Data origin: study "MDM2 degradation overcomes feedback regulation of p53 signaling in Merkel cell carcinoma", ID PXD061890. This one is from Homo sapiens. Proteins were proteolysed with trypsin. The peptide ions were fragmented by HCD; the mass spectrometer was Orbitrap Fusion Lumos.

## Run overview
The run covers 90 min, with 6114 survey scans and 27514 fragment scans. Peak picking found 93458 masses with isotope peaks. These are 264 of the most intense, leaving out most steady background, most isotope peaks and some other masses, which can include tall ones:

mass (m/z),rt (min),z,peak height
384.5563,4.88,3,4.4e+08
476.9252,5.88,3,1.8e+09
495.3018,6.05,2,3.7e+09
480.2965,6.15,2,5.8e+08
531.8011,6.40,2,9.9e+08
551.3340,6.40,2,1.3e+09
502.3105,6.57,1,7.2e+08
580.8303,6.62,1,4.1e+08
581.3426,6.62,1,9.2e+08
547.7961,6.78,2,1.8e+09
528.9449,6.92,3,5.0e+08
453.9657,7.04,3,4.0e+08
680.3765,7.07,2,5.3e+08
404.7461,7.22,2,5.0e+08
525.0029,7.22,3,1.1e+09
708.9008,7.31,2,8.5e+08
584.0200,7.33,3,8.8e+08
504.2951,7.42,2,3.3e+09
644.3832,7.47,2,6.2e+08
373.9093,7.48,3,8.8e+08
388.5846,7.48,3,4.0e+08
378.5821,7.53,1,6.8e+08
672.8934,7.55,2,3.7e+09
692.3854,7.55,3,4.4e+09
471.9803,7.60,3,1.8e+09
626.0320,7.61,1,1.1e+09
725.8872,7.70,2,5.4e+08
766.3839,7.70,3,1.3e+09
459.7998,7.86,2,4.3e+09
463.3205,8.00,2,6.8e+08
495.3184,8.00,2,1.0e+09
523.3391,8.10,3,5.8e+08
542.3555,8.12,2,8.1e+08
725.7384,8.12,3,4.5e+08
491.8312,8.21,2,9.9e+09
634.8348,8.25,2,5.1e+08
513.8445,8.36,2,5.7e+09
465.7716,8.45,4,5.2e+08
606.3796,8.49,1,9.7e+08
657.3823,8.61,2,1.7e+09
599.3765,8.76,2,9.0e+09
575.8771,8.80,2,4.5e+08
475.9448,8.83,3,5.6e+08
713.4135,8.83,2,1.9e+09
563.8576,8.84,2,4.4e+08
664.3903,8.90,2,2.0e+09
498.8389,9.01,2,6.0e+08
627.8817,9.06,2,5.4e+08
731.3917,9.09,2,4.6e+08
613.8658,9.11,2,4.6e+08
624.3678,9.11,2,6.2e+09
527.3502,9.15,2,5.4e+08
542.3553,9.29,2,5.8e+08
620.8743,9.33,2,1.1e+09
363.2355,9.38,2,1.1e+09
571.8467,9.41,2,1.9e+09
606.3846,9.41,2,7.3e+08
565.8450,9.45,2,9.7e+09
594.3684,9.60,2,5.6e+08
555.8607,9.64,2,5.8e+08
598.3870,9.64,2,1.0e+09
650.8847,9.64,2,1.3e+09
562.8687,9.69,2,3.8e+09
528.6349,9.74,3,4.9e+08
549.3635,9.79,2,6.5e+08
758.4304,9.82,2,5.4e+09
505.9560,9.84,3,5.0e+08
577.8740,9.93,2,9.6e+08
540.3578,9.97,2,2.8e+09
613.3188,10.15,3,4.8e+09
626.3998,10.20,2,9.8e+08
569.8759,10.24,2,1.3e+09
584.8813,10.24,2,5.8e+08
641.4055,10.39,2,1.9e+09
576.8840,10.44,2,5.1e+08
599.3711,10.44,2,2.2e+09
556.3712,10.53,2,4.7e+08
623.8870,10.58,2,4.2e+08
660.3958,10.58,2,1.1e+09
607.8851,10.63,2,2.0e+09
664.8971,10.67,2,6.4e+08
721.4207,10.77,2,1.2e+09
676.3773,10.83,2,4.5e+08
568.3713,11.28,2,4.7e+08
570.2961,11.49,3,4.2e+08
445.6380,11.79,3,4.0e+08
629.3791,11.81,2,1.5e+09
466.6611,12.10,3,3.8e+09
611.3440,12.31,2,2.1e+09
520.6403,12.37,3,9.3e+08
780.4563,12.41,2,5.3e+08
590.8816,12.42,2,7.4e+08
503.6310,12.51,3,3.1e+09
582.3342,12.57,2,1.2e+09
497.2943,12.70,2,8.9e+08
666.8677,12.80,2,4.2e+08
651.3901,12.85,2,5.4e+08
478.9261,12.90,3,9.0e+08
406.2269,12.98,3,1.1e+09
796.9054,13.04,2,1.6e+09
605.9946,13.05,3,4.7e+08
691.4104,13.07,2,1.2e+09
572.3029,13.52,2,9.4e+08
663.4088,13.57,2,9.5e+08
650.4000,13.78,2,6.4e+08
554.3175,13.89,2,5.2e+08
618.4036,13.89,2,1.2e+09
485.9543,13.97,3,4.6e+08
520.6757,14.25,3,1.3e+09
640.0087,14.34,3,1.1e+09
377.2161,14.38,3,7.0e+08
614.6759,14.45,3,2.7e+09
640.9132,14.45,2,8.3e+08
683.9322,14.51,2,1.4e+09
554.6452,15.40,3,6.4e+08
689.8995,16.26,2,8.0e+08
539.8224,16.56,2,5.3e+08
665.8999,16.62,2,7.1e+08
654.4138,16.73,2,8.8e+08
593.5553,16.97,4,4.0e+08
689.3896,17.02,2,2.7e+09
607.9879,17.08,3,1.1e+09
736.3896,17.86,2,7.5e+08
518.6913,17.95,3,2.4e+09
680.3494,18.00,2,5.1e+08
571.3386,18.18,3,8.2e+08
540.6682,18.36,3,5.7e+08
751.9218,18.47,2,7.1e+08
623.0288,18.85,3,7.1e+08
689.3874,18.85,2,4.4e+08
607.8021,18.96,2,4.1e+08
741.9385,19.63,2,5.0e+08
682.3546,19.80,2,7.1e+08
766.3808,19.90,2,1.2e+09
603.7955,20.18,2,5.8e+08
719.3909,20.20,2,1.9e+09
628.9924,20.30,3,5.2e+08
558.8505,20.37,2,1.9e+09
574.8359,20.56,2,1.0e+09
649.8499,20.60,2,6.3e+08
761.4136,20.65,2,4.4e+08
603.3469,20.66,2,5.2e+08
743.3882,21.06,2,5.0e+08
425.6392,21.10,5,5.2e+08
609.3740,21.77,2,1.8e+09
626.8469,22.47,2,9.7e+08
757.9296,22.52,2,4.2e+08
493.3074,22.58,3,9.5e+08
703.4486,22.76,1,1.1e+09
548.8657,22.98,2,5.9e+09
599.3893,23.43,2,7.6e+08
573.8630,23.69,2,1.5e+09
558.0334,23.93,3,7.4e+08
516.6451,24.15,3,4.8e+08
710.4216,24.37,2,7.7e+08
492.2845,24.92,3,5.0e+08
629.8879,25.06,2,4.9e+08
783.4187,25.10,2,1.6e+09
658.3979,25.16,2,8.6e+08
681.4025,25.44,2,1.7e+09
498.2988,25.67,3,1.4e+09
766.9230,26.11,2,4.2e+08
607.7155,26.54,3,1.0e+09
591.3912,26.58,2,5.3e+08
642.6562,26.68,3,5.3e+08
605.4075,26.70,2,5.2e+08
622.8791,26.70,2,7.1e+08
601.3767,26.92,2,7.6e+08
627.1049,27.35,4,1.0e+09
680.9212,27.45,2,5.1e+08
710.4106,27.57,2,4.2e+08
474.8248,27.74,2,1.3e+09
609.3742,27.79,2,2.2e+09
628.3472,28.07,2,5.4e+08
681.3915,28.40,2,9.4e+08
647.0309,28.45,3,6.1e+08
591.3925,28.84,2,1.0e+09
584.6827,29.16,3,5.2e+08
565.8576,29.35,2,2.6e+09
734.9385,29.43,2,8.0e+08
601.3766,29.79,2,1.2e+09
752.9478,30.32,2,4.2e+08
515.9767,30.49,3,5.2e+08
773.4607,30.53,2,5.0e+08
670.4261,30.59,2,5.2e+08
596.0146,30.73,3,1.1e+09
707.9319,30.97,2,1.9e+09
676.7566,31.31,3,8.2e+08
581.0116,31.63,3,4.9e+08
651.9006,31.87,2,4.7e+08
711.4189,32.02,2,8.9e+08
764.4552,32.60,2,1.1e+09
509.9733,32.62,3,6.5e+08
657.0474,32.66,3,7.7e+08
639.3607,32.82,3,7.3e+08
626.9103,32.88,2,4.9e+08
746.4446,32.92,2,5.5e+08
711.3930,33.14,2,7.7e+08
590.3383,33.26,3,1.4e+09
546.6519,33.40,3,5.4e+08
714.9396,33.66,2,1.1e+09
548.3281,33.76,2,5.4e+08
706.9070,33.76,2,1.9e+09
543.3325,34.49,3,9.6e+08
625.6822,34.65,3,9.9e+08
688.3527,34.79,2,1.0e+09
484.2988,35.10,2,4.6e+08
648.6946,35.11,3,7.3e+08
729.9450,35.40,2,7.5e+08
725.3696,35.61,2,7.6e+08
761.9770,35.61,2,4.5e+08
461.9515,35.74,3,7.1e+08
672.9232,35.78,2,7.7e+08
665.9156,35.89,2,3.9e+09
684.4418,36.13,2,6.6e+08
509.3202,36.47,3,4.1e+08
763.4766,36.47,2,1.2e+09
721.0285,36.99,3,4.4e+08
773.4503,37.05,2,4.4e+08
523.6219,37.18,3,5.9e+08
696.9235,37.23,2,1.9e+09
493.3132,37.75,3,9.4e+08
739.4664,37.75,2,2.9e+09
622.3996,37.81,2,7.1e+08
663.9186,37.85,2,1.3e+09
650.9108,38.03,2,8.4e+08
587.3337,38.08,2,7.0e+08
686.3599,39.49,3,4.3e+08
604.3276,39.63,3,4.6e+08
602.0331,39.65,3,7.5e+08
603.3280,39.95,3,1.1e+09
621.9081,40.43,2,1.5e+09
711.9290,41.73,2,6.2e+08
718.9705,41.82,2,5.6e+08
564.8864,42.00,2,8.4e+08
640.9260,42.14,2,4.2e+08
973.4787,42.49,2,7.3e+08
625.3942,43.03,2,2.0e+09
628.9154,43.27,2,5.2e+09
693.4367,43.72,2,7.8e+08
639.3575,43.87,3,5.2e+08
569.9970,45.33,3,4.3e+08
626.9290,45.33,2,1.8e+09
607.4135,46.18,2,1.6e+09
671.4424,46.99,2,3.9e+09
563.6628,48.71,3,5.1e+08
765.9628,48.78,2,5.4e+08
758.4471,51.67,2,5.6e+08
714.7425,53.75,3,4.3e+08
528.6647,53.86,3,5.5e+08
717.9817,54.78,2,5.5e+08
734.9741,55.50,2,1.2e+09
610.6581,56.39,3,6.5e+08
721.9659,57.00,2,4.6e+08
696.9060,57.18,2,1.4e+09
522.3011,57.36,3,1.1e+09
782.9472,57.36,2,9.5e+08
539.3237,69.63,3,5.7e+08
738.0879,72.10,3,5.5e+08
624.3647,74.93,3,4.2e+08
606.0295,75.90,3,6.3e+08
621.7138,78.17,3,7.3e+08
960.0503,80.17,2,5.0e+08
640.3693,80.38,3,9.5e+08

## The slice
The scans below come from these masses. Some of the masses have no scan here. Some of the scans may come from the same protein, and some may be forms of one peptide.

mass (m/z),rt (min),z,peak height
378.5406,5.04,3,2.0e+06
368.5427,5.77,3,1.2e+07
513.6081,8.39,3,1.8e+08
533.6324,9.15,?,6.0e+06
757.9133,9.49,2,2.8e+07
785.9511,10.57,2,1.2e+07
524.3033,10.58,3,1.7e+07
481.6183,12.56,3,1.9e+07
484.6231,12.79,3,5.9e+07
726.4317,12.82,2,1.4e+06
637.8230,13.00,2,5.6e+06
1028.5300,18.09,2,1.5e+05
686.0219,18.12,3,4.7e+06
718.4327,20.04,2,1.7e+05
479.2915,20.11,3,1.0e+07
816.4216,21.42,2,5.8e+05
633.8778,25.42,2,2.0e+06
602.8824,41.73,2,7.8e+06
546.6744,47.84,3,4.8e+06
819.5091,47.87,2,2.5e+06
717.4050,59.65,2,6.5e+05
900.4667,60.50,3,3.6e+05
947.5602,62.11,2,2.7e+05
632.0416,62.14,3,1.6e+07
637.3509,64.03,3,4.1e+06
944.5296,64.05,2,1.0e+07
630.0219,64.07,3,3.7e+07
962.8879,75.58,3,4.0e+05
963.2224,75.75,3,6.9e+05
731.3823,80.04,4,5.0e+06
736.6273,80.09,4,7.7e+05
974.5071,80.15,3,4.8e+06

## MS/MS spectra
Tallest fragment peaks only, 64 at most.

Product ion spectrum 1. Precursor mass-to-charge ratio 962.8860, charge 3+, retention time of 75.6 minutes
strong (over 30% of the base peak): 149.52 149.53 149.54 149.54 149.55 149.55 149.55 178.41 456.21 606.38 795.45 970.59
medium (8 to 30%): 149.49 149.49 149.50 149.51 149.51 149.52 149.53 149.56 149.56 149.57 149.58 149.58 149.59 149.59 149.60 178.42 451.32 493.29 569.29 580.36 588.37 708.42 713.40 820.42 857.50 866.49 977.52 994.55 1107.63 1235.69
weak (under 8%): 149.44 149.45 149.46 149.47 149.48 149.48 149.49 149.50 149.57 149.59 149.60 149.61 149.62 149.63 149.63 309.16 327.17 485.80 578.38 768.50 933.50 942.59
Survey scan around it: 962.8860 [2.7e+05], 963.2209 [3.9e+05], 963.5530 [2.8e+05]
Fragment matches:
- y(1) +K[TMTpro], 451.32
- y(2) +E, 580.36
- y(3) +Q, 708.42
- y(4) +S, 795.45
- y(5) +A, 866.49
- y(6) +Q, 994.55
- y(7) +I, 1107.63
- y(8) +Q, 1235.69
- b(2) +[TMTpro]-TS, 493.29
- b(3) +L, 606.38
- b(6) +PPG, 857.50
- b(7) +L, 970.59
- y(6)-NH3, 977.52
- b(3)-H2O, 588.37
- a(3), 578.38
- a(7), 942.59
- int. PTQ-H2O, 309.16
- int. PTQ, 327.17
- int. PTQE, 456.21
- int. PTQEL, 569.29
Top candidate: [TMTpro]-TSLPPGLPTQELLQIQASQEK[TMTpro], 99%
Protein: HAUS augmin-like complex subunit 5 (HAUS5, O94927)

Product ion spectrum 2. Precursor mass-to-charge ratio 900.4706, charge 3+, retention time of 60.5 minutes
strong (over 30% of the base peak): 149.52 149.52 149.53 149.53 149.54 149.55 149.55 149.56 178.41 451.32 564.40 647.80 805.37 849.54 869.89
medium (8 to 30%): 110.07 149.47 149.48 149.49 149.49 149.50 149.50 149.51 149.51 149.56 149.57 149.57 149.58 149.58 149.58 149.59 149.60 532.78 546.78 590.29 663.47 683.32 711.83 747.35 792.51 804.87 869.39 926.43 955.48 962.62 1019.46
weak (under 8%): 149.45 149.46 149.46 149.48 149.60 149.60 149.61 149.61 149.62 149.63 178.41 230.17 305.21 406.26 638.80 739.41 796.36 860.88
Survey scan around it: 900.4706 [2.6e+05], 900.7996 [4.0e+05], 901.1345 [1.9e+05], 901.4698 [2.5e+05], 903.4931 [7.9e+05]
Fragment matches:
- y(1) +K[TMTpro], 451.32
- y(2) +I, 564.40
- y(3) +V, 663.47
- y(4) +E, 792.51
- y(5) +G, 849.54
- y(6) +L, 962.62
- b(1) +[TMTpro]-T, 406.26
- b(3) +WF, 739.41
- b(5) +TD, 955.48
- b(6)++ +H, 546.78
- b(7)++ +S, 590.29
- b(8)++ +D, 647.80
- b(9)++ +A, 683.32
- b(10)++ +G, 711.83
- b(11)++ +A, 747.35
- b(12)++ +D, 804.87
- b(13)++ +E, 869.39
- b(8)-H2O++, 638.80
- immonium H, 110.07
- intact tag, 305.21
- b(12)++ M+1, 805.37
- b(13)++ M+1, 869.89
Top candidate: [TMTpro]-TWFTDHSDAGADELGEVIK[TMTpro], 90%
Protein: Protein SET (SET, Q01105)

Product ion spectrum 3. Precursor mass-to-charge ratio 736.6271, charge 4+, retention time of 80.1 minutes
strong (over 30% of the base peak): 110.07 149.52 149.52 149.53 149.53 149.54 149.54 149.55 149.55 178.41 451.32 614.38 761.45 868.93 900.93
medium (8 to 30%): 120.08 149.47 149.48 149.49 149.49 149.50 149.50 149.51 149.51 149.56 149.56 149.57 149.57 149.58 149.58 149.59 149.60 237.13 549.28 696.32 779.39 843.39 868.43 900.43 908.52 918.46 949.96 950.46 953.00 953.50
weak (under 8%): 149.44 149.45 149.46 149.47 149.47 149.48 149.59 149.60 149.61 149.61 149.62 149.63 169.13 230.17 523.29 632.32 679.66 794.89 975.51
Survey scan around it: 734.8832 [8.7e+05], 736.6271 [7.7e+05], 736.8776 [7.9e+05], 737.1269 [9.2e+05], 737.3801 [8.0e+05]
Fragment matches:
- y(1) +K[TMTpro], 451.32
- y(2) +Y, 614.38
- y(3) +F, 761.45
- y(4) +F, 908.52
- y(5)++ +H, 523.29
- y(13)++, 953.00
- b(2) +[TMTpro]-ED, 549.28
- b(3) +M[Oxidation], 696.32
- b(4) +F, 843.39
- y(7)-H2O++, 632.32
- b(4)-CH4SO, 779.39
- b(6)-CH4SO, 975.51
- immonium H, 110.07
- immonium F, 120.08
Top candidate: [TMTpro]-EDM[Oxidation]FPVPTSQIPDVHFFYK[TMTpro] plus a sodium ion in place of a proton (+21.982 Da), site not determined, 90%
Protein: Endosome/lysosome-associated apoptosis and autophagy regulator family member 2 (ELAPOR2, A8MWY0)

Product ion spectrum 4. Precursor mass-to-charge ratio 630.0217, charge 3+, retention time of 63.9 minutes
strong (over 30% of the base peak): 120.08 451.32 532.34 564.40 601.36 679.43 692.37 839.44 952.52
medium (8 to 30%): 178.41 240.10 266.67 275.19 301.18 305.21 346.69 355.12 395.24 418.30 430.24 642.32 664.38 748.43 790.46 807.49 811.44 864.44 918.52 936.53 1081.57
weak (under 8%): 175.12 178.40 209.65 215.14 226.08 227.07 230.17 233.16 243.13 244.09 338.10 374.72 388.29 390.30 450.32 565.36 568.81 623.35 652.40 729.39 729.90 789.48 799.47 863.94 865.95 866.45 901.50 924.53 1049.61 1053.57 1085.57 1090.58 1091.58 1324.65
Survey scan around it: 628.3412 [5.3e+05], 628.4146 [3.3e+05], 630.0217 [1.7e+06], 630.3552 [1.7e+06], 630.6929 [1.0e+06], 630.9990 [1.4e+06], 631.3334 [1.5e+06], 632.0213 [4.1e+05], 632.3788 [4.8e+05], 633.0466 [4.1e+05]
Fragment matches:
- y(1) +K[TMTpro], 451.32
- y(2) +L, 564.40
- y(3) +D, 679.43
- y(4) +Q, 807.49
- y(5) +E, 936.53
- y(6) +L, 1049.61
- b(1) +[TMTpro]-L, 418.30
- b(2) +N, 532.34
- b(3) +C[Carbamidomethyl], 692.37
- b(4) +F, 839.44
- b(5) +L, 952.52
- b(6) +E, 1081.57
- b(8) +QD, 1324.65
- y(4)-H2O, 789.48
- y(4)-NH3, 790.46
- y(4)-H2O++, 395.24
- y(5)-H2O, 918.52
- a(1), 390.30
- a(3), 664.38
- a(4), 811.44
- a(5), 924.53
- a(6), 1053.57
- int. LE-CO, 215.14
- int. LE, 243.13
- int. QD, 244.09
- immonium F, 120.08
- intact tag, 305.21
Top candidate: [TMTpro]-LNC[Carbamidomethyl]FLEQDLK[TMTpro], 99%
Protein: Kinesin-like protein KIF11 (KIF11, P52732)

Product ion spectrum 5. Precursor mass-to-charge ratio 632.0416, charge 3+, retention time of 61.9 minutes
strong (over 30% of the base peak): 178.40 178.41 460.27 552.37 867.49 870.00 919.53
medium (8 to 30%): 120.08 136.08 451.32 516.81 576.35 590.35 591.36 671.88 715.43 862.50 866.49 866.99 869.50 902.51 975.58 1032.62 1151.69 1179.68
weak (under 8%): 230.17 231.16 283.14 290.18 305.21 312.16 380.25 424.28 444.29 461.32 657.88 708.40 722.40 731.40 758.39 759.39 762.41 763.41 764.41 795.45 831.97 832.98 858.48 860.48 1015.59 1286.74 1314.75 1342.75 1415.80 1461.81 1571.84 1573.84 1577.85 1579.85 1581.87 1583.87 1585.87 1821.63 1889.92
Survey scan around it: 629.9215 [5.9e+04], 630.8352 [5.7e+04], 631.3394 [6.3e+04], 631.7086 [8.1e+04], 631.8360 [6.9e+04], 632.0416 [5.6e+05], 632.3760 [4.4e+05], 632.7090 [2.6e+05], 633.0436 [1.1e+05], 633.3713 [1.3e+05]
Fragment matches:
- y(1) +K[TMTpro], 451.32
- y(2) +T, 552.37
- y(3) +Y, 715.43
- y(4) +F, 862.50
- y(5) +I, 975.58
- y(8) +PVD, 1286.74
- b(1) +[TMTpro]-R, 461.32
- b(1)++, 231.16
- b(5), 919.53
- b(5)++, 460.27
- b(6) +I, 1032.62
- b(6)++, 516.81
- b(7) +F, 1179.68
- b(7)++, 590.35
- b(8) +Y, 1342.75
- b(8)++, 671.88
- b(9)++ +T, 722.40
- y(9)-H2O, 1415.80
- y(9)-H2O++, 708.40
- b(2)-NH3, 591.36
- b(5)-NH3, 902.51
- b(6)-NH3, 1015.59
- a(7), 1151.69
- a(8), 1314.75
- int. PVD, 312.16
- immonium F, 120.08
- immonium Y, 136.08
- intact tag, 305.21
Top candidate: [TMTpro]-RFPVDIFYTK[TMTpro], 99%
Protein: Pre-mRNA-splicing factor ATP-dependent RNA helicase DHX16 (DHX16, O60231)

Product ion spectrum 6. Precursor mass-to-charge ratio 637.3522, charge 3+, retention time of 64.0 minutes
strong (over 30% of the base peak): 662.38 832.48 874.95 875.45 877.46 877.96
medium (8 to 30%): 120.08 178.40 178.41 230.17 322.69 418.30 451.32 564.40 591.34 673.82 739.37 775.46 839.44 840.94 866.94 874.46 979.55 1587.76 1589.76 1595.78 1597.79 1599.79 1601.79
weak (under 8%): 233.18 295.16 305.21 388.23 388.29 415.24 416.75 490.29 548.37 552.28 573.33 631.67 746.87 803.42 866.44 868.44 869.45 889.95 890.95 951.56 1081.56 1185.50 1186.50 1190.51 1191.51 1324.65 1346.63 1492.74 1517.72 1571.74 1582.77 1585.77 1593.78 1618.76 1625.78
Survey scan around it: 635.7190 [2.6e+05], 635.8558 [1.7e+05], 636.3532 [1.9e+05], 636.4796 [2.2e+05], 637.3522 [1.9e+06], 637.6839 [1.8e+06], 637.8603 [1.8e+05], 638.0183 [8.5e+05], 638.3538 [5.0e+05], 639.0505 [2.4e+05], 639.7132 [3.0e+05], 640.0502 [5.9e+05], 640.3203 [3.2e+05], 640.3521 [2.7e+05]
Fragment matches: no ion series assigned
Top candidate: no confident match

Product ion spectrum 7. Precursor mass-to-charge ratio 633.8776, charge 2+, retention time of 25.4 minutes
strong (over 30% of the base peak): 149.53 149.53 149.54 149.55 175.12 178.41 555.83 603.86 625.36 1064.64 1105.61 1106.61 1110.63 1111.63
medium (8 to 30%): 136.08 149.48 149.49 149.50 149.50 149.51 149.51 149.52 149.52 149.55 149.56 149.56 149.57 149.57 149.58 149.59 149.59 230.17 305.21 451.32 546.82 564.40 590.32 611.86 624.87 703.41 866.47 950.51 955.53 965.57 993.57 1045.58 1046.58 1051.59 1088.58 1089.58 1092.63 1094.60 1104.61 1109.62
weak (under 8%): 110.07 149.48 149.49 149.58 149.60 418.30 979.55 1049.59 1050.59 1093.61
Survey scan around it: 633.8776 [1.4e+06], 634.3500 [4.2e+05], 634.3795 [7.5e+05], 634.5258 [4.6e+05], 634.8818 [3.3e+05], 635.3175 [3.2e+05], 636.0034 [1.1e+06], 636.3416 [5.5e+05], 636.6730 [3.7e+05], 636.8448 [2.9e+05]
Fragment matches:
- y(1) +R, 175.12
- b(3) +[TMTpro]-NGN, 590.32
- b(4) +I, 703.41
- b(5) +Y, 866.47
- b(6) +I, 979.55
- b(7) +L, 1092.63
- a(7), 1064.64
- parent-H2O++, 624.87
- parent-NH3++, 625.36
- immonium Y, 136.08
- intact tag, 305.21
Top candidate: [TMTpro]-NGNIYILR, 55%; [TMTpro]-NGNIYLIR, 10%; anything else, 35%
Protein: BBSome complex member BBS1 (BBS1, Q8NFJ9) (or a close relative), if the peptide is right

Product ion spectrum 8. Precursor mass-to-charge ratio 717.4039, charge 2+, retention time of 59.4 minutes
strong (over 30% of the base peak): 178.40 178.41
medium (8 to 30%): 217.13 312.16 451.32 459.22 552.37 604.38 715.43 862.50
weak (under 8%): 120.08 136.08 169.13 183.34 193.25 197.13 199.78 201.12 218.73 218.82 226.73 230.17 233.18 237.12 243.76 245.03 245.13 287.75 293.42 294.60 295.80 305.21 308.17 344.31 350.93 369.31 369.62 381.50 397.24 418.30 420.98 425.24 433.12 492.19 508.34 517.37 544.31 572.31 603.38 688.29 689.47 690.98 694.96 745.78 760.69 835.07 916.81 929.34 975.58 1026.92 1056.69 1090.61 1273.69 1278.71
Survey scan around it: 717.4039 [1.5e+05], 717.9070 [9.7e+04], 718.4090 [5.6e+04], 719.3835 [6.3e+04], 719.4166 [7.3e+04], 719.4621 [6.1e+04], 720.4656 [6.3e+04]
Relative to scan 5, the neutral mass is about 460.31 Da lighter. The peaks in common include that scan's y(1), y(2), y(3), y(4) and y(5). Moved by the same mass: that scan's b(5) to 459.22 (b(4) here), b(6) to 572.31 (b(5) here).
Fragment matches:
- y(1) +K[TMTpro], 451.32
- y(2) +T, 552.37
- y(3) +Y, 715.43
- y(4) +F, 862.50
- y(5) +I, 975.58
- y(6) +D, 1090.61
- b(2) +FP, 245.13
- b(4) +VD, 459.22
- b(5) +I, 572.31
- a(2), 217.13
- a(5), 544.31
- int. PVD, 312.16
- int. PVDI, 425.24
- immonium F, 120.08
- immonium Y, 136.08
- intact tag, 305.21
Top candidate: FPVDIFYTK[TMTpro], 99%
Protein: Pre-mRNA-splicing factor ATP-dependent RNA helicase DHX16 (DHX16, O60231)

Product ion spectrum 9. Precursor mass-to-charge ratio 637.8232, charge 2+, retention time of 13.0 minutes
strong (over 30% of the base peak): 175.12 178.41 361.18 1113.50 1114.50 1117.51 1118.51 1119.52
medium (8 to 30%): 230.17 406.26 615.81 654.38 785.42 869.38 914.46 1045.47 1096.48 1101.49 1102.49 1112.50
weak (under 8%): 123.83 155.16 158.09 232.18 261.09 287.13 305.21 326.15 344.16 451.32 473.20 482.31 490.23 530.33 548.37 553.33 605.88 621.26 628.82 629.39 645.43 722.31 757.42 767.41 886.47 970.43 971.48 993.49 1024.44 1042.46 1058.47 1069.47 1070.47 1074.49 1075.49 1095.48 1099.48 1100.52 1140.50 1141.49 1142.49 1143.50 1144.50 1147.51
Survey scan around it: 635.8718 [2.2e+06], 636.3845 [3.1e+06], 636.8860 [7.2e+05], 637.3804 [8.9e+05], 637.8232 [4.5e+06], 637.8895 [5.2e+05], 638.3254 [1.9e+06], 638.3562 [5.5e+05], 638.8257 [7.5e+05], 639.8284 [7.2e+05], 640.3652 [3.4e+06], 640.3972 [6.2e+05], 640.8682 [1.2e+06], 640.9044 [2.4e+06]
Fragment matches:
- y(1) +R, 175.12
- y(3) +GE, 361.18
- y(4) +E, 490.23
- y(5) +M, 621.26
- y(6) +T, 722.31
- y(7) +F, 869.38
- b(1) +[TMTpro]-T, 406.26
- b(2) +F, 553.33
- b(3) +T, 654.38
- b(4) +M, 785.42
- b(5) +E, 914.46
- b(6) +G, 971.48
- b(7) +E, 1100.52
- y(1)-NH3, 158.09
- y(2)-NH3, 287.13
- y(3)-NH3, 344.16
- y(4)-NH3, 473.20
- b(4)-H2O, 767.41
- a(4), 757.42
- a(5), 886.47
- parent-H2O++, 628.82
- intact tag, 305.21
Top candidate: [TMTpro]-TFTMEGER, 99%
Protein: Kinesin-like protein KIF11 (KIF11, P52732)

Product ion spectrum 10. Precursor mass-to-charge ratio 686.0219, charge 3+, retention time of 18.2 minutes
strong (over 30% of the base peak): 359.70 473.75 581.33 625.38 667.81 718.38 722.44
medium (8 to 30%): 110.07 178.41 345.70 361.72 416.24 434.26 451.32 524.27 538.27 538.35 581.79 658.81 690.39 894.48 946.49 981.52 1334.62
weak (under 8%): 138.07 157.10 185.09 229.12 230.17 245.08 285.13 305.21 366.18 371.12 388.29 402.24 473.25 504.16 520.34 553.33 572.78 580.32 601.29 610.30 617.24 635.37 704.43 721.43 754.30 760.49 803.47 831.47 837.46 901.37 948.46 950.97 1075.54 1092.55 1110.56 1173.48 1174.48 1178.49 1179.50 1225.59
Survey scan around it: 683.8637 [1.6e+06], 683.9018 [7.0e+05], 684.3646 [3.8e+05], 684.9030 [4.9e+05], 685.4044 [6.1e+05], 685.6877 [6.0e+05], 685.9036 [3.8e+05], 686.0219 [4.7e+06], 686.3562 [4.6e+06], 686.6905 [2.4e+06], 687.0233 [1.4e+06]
Fragment matches:
- y(1) +K[TMTpro], 451.32
- y(2) +S, 538.35
- y(3) +S, 625.38
- y(4) +P, 722.44
- y(4)++, 361.72
- y(5) +D, 837.46
- y(6) +G, 894.48
- y(7) +S, 981.52
- y(8) +E, 1110.56
- y(9) +N[Deamidated], 1225.59
- b(1) +[TMTpro]-E, 434.26
- b(2) +F, 581.33
- b(3) +H, 718.38
- b(3)++, 359.70
- b(4) +L, 831.47
- b(4)++, 416.24
- b(5) +N[Deamidated], 946.49
- b(5)++, 473.75
- b(6) +E, 1075.54
- b(6)++, 538.27
- b(7)++ +S, 581.79
- b(8)++ +G, 610.30
- b(9) +D, 1334.62
- b(9)++, 667.81
- y(2)-H2O, 520.34
- y(4)-H2O, 704.43
- y(8)-H2O, 1092.55
- b(7)-H2O++, 572.78
- b(8)-H2O++, 601.29
- b(9)-H2O++, 658.81
- a(2), 553.33
- a(3), 690.39
- a(4), 803.47
- int. PS-CO, 157.10
- int. PS, 185.09
- int. LN[Deamidated], 229.12
- int. N[Deamidated]E, 245.08
- int. FH, 285.13
- int. HLN[Deamidated], 366.18
- immonium H, 110.07
- intact tag, 305.21
Top candidate: [TMTpro]-EFHLN[Deamidated]ESGDPSSK[TMTpro], 99%
Protein: Protein SET (SET, Q01105) (or a close relative)

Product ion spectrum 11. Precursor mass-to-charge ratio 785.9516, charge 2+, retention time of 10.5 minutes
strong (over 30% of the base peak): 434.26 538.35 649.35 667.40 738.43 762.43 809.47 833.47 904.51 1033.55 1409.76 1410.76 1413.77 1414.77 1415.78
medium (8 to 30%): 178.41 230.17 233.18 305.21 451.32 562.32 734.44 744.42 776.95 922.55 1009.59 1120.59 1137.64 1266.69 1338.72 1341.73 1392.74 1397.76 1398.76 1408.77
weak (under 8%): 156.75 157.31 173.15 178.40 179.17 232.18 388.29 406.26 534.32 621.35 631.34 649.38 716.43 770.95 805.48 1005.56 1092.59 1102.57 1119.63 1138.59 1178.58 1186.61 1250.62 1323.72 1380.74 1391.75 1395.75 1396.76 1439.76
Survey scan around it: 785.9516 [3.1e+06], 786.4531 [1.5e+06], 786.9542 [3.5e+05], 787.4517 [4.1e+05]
Fragment matches:
- y(1) +K[TMTpro], 451.32
- y(2) +S, 538.35
- y(3) +E, 667.40
- y(4) +A, 738.43
- y(5) +A, 809.47
- y(6) +L, 922.55
- y(7) +S, 1009.59
- y(8) +Q, 1137.64
- b(1) +[TMTpro]-E, 434.26
- b(2) +Q, 562.32
- b(3) +S, 649.35
- b(4) +L, 762.43
- b(5) +A, 833.47
- b(6) +A, 904.51
- b(7) +E, 1033.55
- b(8) +S, 1120.59
- y(3)-H2O, 649.38
- y(8)-H2O, 1119.63
- b(3)-H2O, 631.34
- b(4)-H2O, 744.42
- b(8)-H2O, 1102.57
- a(1), 406.26
- a(2), 534.32
- a(3), 621.35
- a(4), 734.44
- a(5), 805.48
- a(7), 1005.56
- a(8), 1092.59
- parent-H2O++, 776.95
- intact tag, 305.21
Top candidate: [TMTpro]-EQSLAAESK[TMTpro], 99%
Protein: Kinesin-like protein KIF11 (KIF11, P52732)

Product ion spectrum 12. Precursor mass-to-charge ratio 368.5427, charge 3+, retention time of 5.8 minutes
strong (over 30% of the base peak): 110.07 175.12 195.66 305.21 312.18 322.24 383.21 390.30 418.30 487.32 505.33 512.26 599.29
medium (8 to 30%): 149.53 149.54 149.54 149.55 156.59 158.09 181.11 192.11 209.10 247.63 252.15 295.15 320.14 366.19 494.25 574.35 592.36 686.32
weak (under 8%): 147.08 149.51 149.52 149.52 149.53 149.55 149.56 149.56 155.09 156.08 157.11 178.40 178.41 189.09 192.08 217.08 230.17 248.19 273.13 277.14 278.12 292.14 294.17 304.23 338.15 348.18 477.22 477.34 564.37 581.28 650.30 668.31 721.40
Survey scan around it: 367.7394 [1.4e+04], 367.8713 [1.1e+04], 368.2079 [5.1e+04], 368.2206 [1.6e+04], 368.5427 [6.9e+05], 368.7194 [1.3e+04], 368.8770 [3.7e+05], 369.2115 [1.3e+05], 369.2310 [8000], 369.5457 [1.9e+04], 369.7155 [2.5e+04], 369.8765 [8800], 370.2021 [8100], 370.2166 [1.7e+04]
Fragment matches:
- y(1) +R, 175.12
- y(2) +H, 312.18
- y(2)++, 156.59
- y(3) +A, 383.21
- y(3)++, 192.11
- y(4) +E, 512.26
- y(5) +S, 599.29
- y(6) +S, 686.32
- b(1) +[TMTpro]-I, 418.30
- b(2) +S, 505.33
- b(3) +S, 592.36
- b(4) +E, 721.40
- y(1)-H2O, 157.11
- y(1)-NH3, 158.09
- y(2)-H2O, 294.17
- y(2)-NH3, 295.15
- y(3)-NH3, 366.19
- y(4)-H2O, 494.25
- y(4)-H2O++, 247.63
- y(5)-H2O, 581.28
- y(6)-H2O, 668.31
- b(2)-H2O, 487.32
- b(3)-H2O, 574.35
- a(1), 390.30
- a(2), 477.34
- a(3), 564.37
- int. AH-CO, 181.11
- int. SE-CO, 189.09
- int. AH, 209.10
- int. SE, 217.08
- int. EAH-H2O, 320.14
- int. EAH, 338.15
- immonium H, 110.07
- intact tag, 305.21
Top candidate: [TMTpro]-ISSEAHR, 99%
Protein: Xaa-Pro dipeptidase (PEPD, P12955)

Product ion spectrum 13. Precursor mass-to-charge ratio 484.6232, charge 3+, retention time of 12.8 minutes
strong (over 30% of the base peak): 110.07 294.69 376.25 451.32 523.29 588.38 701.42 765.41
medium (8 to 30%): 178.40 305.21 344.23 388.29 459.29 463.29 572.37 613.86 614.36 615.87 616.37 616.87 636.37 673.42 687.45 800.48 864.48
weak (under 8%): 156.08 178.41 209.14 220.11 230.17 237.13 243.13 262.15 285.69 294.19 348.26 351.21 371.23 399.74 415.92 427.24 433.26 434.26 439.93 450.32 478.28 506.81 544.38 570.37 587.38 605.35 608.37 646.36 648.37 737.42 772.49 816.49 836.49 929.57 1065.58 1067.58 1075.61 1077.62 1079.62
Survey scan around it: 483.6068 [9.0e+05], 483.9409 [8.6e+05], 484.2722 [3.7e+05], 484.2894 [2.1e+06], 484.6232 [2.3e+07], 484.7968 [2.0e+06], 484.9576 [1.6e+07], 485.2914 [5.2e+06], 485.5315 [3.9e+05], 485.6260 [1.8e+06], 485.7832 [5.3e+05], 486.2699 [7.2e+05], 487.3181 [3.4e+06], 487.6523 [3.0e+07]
Fragment matches:
- y(1) +K[TMTpro], 451.32
- y(2) +H, 588.38
- y(2)++, 294.69
- y(3) +V, 687.45
- y(3)++, 344.23
- y(4) +E, 816.49
- y(5) +L, 929.57
- b(1) +[TMTpro]-A, 376.25
- b(2) +M[Oxidation], 523.29
- b(3) +L, 636.37
- b(4) +E, 765.41
- b(5) +V, 864.48
- y(2)-H2O, 570.37
- y(4)-H2O++, 399.74
- b(2)-CH4SO, 459.29
- b(3)-CH4SO, 572.37
- b(4)-CH4SO, 701.42
- b(5)-CH4SO, 800.48
- a(1), 348.26
- a(3), 608.37
- a(4), 737.42
- a(5), 836.49
- parent-CH4SO+++, 463.29
- int. VH-CO, 209.14
- int. VH, 237.13
- int. LE, 243.13
- immonium H, 110.07
- intact tag, 305.21
Top candidate: [TMTpro]-AM[Oxidation]LEVHK[TMTpro], 99%
Protein: Kinesin-like protein KIF11 (KIF11, P52732)

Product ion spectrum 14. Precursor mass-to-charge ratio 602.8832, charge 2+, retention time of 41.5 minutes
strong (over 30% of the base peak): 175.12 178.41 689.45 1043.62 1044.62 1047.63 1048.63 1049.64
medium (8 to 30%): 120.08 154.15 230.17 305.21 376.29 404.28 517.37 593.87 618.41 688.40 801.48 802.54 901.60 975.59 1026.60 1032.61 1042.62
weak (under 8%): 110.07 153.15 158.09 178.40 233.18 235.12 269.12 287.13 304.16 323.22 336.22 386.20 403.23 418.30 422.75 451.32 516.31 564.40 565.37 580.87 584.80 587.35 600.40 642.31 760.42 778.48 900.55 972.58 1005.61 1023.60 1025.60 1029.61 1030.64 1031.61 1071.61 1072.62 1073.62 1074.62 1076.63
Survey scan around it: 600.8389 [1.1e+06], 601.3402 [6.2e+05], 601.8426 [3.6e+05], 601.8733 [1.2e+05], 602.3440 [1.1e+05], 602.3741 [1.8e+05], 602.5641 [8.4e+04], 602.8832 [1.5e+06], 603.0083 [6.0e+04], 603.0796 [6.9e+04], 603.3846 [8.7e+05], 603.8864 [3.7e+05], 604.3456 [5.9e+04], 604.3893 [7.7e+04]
Fragment matches:
- y(1) +R, 175.12
- y(2) +E, 304.16
- y(3) +V, 403.23
- y(4) +L, 516.31
- y(5) +A, 587.35
- y(6) +T, 688.40
- y(7) +I, 801.48
- b(1) +[TMTpro]-V, 404.28
- b(2) +I, 517.37
- b(3) +T, 618.41
- b(4) +A, 689.45
- b(5) +L, 802.54
- b(6) +V, 901.60
- b(7) +E, 1030.64
- y(1)-NH3, 158.09
- y(2)-NH3, 287.13
- y(3)-NH3, 386.20
- b(3)-H2O, 600.40
- a(1), 376.29
- intact tag, 305.21
Top candidate: [TMTpro]-VITALVER, 99%
Protein: Kinesin-like protein KIF11 (KIF11, P52732)

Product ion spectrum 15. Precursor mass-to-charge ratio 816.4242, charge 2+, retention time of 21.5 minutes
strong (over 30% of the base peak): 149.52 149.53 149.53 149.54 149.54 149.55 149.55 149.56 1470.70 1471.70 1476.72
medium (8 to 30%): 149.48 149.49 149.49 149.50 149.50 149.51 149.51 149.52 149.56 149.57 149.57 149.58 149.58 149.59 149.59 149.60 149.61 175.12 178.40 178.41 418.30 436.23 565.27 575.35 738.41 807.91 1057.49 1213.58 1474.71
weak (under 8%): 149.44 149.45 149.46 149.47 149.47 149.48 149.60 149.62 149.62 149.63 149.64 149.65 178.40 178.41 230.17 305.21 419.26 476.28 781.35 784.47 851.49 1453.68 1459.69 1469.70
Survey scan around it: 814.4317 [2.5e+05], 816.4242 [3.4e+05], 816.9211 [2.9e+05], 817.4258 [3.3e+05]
Fragment matches:
- y(1) +R, 175.12
- y(3) +NF, 436.23
- y(4) +E, 565.27
- y(6) +SE, 781.35
- y(8) +YI, 1057.49
- y(10) +GV, 1213.58
- b(1) +[TMTpro]-N, 419.26
- b(2) +G, 476.28
- b(3) +V, 575.35
- b(4) +Y, 738.41
- b(5) +I, 851.49
- parent-NH3++, 807.91
- intact tag, 305.21
Top candidate: [TMTpro]-NGVYISEENFR, 90%
Protein: Kinesin-like protein KIF11 (KIF11, P52732)

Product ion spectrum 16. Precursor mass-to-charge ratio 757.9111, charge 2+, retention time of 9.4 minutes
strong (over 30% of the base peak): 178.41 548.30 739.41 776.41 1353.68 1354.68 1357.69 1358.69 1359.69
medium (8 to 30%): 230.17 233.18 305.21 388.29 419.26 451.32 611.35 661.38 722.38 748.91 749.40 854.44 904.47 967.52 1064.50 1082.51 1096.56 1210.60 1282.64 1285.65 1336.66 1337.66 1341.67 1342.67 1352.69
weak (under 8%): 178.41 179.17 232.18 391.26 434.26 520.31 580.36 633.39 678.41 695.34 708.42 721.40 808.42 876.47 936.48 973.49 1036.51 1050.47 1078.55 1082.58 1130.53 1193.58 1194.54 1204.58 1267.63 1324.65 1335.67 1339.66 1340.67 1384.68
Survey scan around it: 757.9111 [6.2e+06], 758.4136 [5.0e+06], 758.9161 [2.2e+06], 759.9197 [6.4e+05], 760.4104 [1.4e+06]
Fragment matches:
- y(1) +K[TMTpro], 451.32
- y(2) +C[Carbamidomethyl], 611.35
- y(3) +Q, 739.41
- y(4) +D, 854.44
- y(5) +L, 967.52
- y(6) +E, 1096.56
- b(1) +[TMTpro]-N, 419.26
- b(2) +E, 548.30
- b(3) +L, 661.38
- b(4) +D, 776.41
- b(5) +Q, 904.47
- b(6) +C[Carbamidomethyl], 1064.50
- y(3)-H2O, 721.40
- y(3)-NH3, 722.38
- y(6)-H2O, 1078.55
- a(1), 391.26
- a(2), 520.31
- a(3), 633.39
- a(5), 876.47
- a(6), 1036.51
- parent-H2O++, 748.91
- parent-NH3++, 749.40
- intact tag, 305.21
Top candidate: [TMTpro]-NELDQC[Carbamidomethyl]K[TMTpro], 99%
Protein: Kinesin-like protein KIF11 (KIF11, P52732)

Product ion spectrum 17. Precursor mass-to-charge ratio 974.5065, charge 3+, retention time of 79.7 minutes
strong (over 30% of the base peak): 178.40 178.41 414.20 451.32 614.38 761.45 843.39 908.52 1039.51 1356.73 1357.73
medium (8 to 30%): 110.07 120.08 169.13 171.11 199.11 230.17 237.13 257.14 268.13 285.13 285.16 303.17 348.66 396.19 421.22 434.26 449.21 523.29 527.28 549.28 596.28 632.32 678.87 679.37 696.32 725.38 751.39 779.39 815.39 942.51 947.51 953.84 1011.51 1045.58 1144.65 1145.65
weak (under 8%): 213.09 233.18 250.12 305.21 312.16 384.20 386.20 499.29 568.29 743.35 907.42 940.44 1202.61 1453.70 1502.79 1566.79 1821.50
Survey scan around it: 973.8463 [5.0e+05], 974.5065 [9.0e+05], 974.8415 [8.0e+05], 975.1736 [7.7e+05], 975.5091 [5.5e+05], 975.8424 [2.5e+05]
Compared with scan 3, the neutral mass is about 21.98 Da lighter. The peaks in common include scan 3's b(2), b(3), b(4), y(1), y(2), y(3), y(4) and y(5)++.
Fragment matches:
- y(1) +K[TMTpro], 451.32
- y(2) +Y, 614.38
- y(3) +F, 761.45
- y(4) +F, 908.52
- y(5) +H, 1045.58
- y(5)++, 523.29
- y(6) +V, 1144.65
- y(8) +PD, 1356.73
- y(8)++, 678.87
- b(1) +[TMTpro]-E, 434.26
- b(2) +D, 549.28
- b(3) +M[Oxidation], 696.32
- b(4) +F, 843.39
- b(5) +P, 940.44
- b(6) +V, 1039.51
- b(3)-CH4SO, 632.32
- b(4)-CH4SO, 779.39
- a(4), 815.39
- a(6), 1011.51
- int. PT-CO, 171.11
- int. PT, 199.11
- int. PD, 213.09
- int. VH, 237.13
- int. HF-CO, 257.14
- int. HF, 285.13
- int. PDV, 312.16
- int. VHF, 384.20
- int. PTSQ, 414.20
- int. PDVH, 449.21
- int. PTSQI, 527.28
- int. PDVHF, 596.28
- int. PDVHFF, 743.35
- immonium H, 110.07
- immonium F, 120.08
- intact tag, 305.21
- y(8)++ M+1, 679.37
- y(6) M+1, 1145.65
- y(8) M+1, 1357.73
Top candidate: [TMTpro]-EDM[Oxidation]FPVPTSQIPDVHFFYK[TMTpro], 99%
Protein: Endosome/lysosome-associated apoptosis and autophagy regulator family member 2 (ELAPOR2, A8MWY0)

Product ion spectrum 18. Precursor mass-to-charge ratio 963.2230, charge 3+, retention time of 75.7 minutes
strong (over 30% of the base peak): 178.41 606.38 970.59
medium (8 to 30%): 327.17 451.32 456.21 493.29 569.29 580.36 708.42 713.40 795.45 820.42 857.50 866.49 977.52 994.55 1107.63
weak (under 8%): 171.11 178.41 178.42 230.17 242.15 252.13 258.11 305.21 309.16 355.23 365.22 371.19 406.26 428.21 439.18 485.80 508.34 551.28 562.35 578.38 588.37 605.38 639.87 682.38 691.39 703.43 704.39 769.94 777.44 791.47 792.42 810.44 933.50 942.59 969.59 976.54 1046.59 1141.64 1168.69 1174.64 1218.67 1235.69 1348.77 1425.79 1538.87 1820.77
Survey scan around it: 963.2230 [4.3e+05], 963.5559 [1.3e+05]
Fragment matches:
- y(1) +K[TMTpro], 451.32
- y(2) +E, 580.36
- y(3) +Q, 708.42
- y(4) +S, 795.45
- y(5) +A, 866.49
- y(6) +Q, 994.55
- y(7) +I, 1107.63
- y(8) +Q, 1235.69
- y(9) +L, 1348.77
- b(1) +[TMTpro]-T, 406.26
- b(2) +S, 493.29
- b(3) +L, 606.38
- b(4) +P, 703.43
- b(6) +PG, 857.50
- b(7) +L, 970.59
- b(9) +PT, 1168.69
- b(11) +QE, 1425.79
- b(12) +L, 1538.87
- y(2)-H2O, 562.35
- y(3)-NH3, 691.39
- y(4)-H2O, 777.44
- y(6)-H2O, 976.54
- y(6)-NH3, 977.52
- y(8)-NH3, 1218.67
- b(3)-H2O, 588.37
- a(3), 578.38
- a(7), 942.59
- int. GL, 171.11
- int. LQ, 242.15
- int. PPG, 252.13
- int. QE, 258.11
- int. PTQ-H2O, 309.16
- int. PTQ, 327.17
- int. LLQ, 355.23
- int. LPPG, 365.22
- int. QEL, 371.19
- int. PTQE, 456.21
- int. PTQEL, 569.29
- int. PTQELL, 682.38
- intact tag, 305.21
Top candidate: [TMTpro]-TSLPPGLPTQELLQIQASQEK[TMTpro] picked at isotope +1, 99%
Protein: HAUS augmin-like complex subunit 5 (HAUS5, O94927)

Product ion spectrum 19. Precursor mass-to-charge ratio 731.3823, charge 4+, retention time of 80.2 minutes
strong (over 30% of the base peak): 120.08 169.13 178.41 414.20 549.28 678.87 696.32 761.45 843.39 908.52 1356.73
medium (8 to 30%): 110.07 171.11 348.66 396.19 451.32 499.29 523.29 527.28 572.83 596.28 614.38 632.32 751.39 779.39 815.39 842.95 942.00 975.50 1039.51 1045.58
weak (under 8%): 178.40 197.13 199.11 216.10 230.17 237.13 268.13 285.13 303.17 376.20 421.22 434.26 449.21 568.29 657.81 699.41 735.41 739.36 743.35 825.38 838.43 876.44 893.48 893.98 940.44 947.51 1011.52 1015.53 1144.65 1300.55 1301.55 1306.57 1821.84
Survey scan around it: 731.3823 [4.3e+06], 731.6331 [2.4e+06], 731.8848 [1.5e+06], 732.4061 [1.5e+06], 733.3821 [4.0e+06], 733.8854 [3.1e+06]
Fragment matches:
- y(1) +K[TMTpro], 451.32
- y(2) +Y, 614.38
- y(3) +F, 761.45
- y(4) +F, 908.52
- y(5) +H, 1045.58
- y(5)++, 523.29
- y(6) +V, 1144.65
- y(6)++, 572.83
- y(8) +PD, 1356.73
- y(8)++, 678.87
- y(9)++ +I, 735.41
- y(11)++ +SQ, 842.95
- y(12)++ +T, 893.48
- y(13)++ +P, 942.00
- b(1) +[TMTpro]-E, 434.26
- b(2) +D, 549.28
- b(3) +M[Oxidation], 696.32
- b(4) +F, 843.39
- b(5) +P, 940.44
- b(6) +V, 1039.51
- b(3)-CH4SO, 632.32
- b(4)-CH4SO, 779.39
- b(4)-H2O, 825.38
- b(5)-CH4SO, 876.44
- b(6)-CH4SO, 975.50
- a(4), 815.39
- a(6), 1011.52
- int. PV-CO, 169.13
- int. PT-CO, 171.11
- int. PV, 197.13
- int. PT, 199.11
- int. SQ, 216.10
- int. VH, 237.13
- int. HF, 285.13
- int. PTSQ, 414.20
- int. PDVH, 449.21
- int. PTSQI, 527.28
- int. PDVHF, 596.28
- int. PDVHFF, 743.35
- immonium H, 110.07
- immonium F, 120.08
- y(12)++ M+1, 893.98
Top candidate: [TMTpro]-EDM[Oxidation]FPVPTSQIPDVHFFYK[TMTpro] picked at isotope +1, 99%
Protein: Endosome/lysosome-associated apoptosis and autophagy regulator family member 2 (ELAPOR2, A8MWY0)

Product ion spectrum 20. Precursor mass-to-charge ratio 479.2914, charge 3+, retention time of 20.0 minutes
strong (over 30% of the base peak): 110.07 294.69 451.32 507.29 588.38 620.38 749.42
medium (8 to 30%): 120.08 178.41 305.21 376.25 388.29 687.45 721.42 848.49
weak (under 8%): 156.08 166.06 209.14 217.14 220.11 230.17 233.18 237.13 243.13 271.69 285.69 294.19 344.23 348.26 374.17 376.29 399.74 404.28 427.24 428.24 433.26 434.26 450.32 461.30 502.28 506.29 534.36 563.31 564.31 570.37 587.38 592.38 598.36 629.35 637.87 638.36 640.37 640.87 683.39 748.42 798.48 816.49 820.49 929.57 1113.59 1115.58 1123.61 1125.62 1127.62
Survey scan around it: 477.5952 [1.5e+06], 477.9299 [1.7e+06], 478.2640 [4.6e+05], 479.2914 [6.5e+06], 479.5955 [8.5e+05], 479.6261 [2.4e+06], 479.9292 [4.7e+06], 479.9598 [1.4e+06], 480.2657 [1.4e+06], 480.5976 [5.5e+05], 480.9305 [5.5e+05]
Against scan 13, this peptide measures about 16.00 Da lighter. Recurring here: that scan's b(1), y(1), y(2), y(2)++, y(3), y(3)++, y(4) and y(5). Moved by the same mass: scan 13's b(2) to 507.29, b(3) to 620.38, b(4) to 749.42, b(5) to 848.49.
Fragment matches:
- y(1) +K[TMTpro], 451.32
- y(2) +H, 588.38
- y(2)++, 294.69
- y(3) +V, 687.45
- y(3)++, 344.23
- y(4) +E, 816.49
- y(5) +L, 929.57
- b(1) +[TMTpro]-A, 376.25
- b(2) +M, 507.29
- b(3) +L, 620.38
- b(4) +E, 749.42
- b(5) +V, 848.49
- y(2)-H2O, 570.37
- y(4)-H2O, 798.48
- y(4)-H2O++, 399.74
- a(1), 348.26
- a(3), 592.38
- a(4), 721.42
- a(5), 820.49
- int. VH-CO, 209.14
- int. VH, 237.13
- int. LE, 243.13
- int. MLE, 374.17
- immonium H, 110.07
- intact tag, 305.21
Top candidate: [TMTpro]-AMLEVHK[TMTpro], 99%
Protein: Kinesin-like protein KIF11 (KIF11, P52732)

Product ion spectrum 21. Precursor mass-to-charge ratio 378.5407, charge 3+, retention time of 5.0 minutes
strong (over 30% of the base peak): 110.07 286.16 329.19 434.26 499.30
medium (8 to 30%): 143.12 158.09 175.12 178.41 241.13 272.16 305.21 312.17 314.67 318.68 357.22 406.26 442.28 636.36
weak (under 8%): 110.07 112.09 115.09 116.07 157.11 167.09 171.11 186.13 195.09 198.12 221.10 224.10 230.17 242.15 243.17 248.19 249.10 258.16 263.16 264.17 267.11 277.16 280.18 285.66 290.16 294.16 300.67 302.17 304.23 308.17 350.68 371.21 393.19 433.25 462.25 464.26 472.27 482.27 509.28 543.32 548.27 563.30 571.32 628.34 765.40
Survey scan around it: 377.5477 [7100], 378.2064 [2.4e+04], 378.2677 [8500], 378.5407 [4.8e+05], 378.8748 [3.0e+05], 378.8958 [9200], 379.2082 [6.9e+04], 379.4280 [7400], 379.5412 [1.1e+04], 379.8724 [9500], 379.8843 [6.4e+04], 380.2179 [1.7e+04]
Fragment matches:
- y(1) +R, 175.12
- y(3) +AM[Oxidation], 393.19
- y(5) +GI, 563.30
- y(6)++ +H, 350.68
- b(1) +[TMTpro]-E, 434.26
- b(2) +H, 571.32
- b(2)++, 286.16
- b(3) +G, 628.34
- b(3)++, 314.67
- b(4)++ +I, 371.21
- y(1)-H2O, 157.11
- y(1)-NH3, 158.09
- y(2)-CH4SO, 258.16
- y(3)-CH4SO, 329.19
- y(4)-CH4SO, 442.28
- y(5)-CH4SO, 499.30
- y(6)-CH4SO, 636.36
- y(6)-CH4SO++, 318.68
- b(2)-H2O++, 277.16
- a(1), 406.26
- a(2), 543.32
- int. GI-CO, 143.12
- int. HG-CO, 167.09
- int. GI, 171.11
- int. HG, 195.09
- int. GIA, 242.15
- int. HGI, 308.17
- immonium H, 110.07
- immonium R-NH3, 112.09
- intact tag, 305.21
Top candidate: [TMTpro]-EHGIAM[Oxidation]R, 98%
Protein: COX assembly mitochondrial protein 2 homolog (CMC2, Q9NRP2)

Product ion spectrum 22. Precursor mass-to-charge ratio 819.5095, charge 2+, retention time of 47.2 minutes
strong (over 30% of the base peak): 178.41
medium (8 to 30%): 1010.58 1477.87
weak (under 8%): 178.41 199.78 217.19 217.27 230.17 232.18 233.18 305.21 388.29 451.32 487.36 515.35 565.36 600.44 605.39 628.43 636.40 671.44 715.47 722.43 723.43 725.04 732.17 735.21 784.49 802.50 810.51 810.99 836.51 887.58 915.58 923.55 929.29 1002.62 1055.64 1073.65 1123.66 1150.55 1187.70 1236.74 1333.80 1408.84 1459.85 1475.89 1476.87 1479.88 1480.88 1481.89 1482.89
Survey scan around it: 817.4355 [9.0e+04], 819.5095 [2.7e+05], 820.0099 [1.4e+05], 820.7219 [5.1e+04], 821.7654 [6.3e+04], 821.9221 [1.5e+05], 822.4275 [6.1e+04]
Fragment matches:
- y(1) +K[TMTpro], 451.32
- y(2) +N, 565.36
- y(3) +A, 636.40
- y(4) +S, 723.43
- y(5) +L, 836.51
- y(6) +S, 923.55
- y(7) +S, 1010.58
- y(8) +L, 1123.66
- y(9) +L, 1236.74
- b(2) +[TMTpro]-PL, 515.35
- b(3) +L, 628.43
- b(4) +S, 715.47
- b(5) +S, 802.50
- b(6) +L, 915.58
- b(7) +S, 1002.62
- b(8) +A, 1073.65
- b(9) +N, 1187.70
- b(5)-H2O, 784.49
- b(8)-H2O, 1055.64
- a(2), 487.36
- a(3), 600.44
- a(6), 887.58
- parent-H2O++, 810.51
- parent-NH3++, 810.99
- intact tag, 305.21
Top candidate: [TMTpro]-PLLSSLSANK[TMTpro], 99%
Protein: Eukaryotic translation initiation factor 4E transporter (EIF4ENIF1, Q9NRA8)

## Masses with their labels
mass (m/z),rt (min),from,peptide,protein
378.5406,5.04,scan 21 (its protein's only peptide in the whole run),[TMTpro]-EHGIAM[Oxidation]R,CMC2 (rests on one peptide)
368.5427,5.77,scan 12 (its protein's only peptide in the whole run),[TMTpro]-ISSEAHR,PEPD (rests on one peptide)
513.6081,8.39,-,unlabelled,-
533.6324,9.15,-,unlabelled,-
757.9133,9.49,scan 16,[TMTpro]-NELDQC[Carbamidomethyl]K[TMTpro],KIF11
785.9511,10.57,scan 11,[TMTpro]-EQSLAAESK[TMTpro],KIF11
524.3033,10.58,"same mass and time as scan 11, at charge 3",[TMTpro]-EQSLAAESK[TMTpro],KIF11
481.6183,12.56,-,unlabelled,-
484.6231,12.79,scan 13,[TMTpro]-AM[Oxidation]LEVHK[TMTpro],KIF11
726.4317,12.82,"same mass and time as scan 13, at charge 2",[TMTpro]-AM[Oxidation]LEVHK[TMTpro],KIF11
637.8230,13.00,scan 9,[TMTpro]-TFTMEGER,KIF11
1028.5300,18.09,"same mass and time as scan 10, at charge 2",[TMTpro]-EFHLN[Deamidated]ESGDPSSK[TMTpro],SET (or a close relative)
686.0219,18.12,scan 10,[TMTpro]-EFHLN[Deamidated]ESGDPSSK[TMTpro],SET (or a close relative)
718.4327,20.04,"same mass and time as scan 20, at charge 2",[TMTpro]-AMLEVHK[TMTpro],KIF11
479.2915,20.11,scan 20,[TMTpro]-AMLEVHK[TMTpro],KIF11
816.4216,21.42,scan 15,[TMTpro]-NGVYISEENFR,KIF11
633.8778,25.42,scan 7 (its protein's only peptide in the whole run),[TMTpro]-NGNIYILR (uncertain),"BBS1 (or a close relative), if the peptide is right (rests on one peptide)"
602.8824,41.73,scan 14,[TMTpro]-VITALVER,KIF11
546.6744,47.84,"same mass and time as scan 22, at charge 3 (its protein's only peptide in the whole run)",[TMTpro]-PLLSSLSANK[TMTpro],EIF4ENIF1 (rests on one peptide)
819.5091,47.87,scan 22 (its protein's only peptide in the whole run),[TMTpro]-PLLSSLSANK[TMTpro],EIF4ENIF1 (rests on one peptide)
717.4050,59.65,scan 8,FPVDIFYTK[TMTpro],DHX16
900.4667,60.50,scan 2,[TMTpro]-TWFTDHSDAGADELGEVIK[TMTpro],SET
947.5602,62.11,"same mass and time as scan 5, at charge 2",[TMTpro]-RFPVDIFYTK[TMTpro],DHX16
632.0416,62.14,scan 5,[TMTpro]-RFPVDIFYTK[TMTpro],DHX16
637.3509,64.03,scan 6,unlabelled,-
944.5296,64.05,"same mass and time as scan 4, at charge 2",[TMTpro]-LNC[Carbamidomethyl]FLEQDLK[TMTpro],KIF11
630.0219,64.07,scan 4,[TMTpro]-LNC[Carbamidomethyl]FLEQDLK[TMTpro],KIF11
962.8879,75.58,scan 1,[TMTpro]-TSLPPGLPTQELLQIQASQEK[TMTpro],HAUS5
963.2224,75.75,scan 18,[TMTpro]-TSLPPGLPTQELLQIQASQEK[TMTpro] picked at isotope +1,HAUS5
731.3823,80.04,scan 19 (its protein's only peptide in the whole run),[TMTpro]-EDM[Oxidation]FPVPTSQIPDVHFFYK[TMTpro] picked at isotope +1,ELAPOR2 (rests on one peptide)
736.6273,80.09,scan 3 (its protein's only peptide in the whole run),[TMTpro]-EDM[Oxidation]FPVPTSQIPDVHFFYK[TMTpro] with a sodium ion in place of a proton (+21.982 Da); the site is not settled,ELAPOR2 (rests on one peptide)
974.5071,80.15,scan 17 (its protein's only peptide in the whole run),[TMTpro]-EDM[Oxidation]FPVPTSQIPDVHFFYK[TMTpro],ELAPOR2 (rests on one peptide)

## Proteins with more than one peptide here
- Scans 2 and 10: 2 peptides of Protein SET (SET, Q01105). These scans cover residues 155-167 and 204-222 of its 290 residues. 1 of the peptides could also come from a close relative.
- Scans 4, 9, 11, 13, 14, 15, 16 and 20: 7 peptides of Kinesin-like protein KIF11 (KIF11, P52732). These scans cover residues 112-119, 298-305, 396-406, 445-451, 558-564, 610-618 and 909-918 of its 1056 residues.
- Scans 5 and 8: 2 peptides of Pre-mRNA-splicing factor ATP-dependent RNA helicase DHX16 (DHX16, O60231). These scans cover residues 576-585 of its 1041 residues.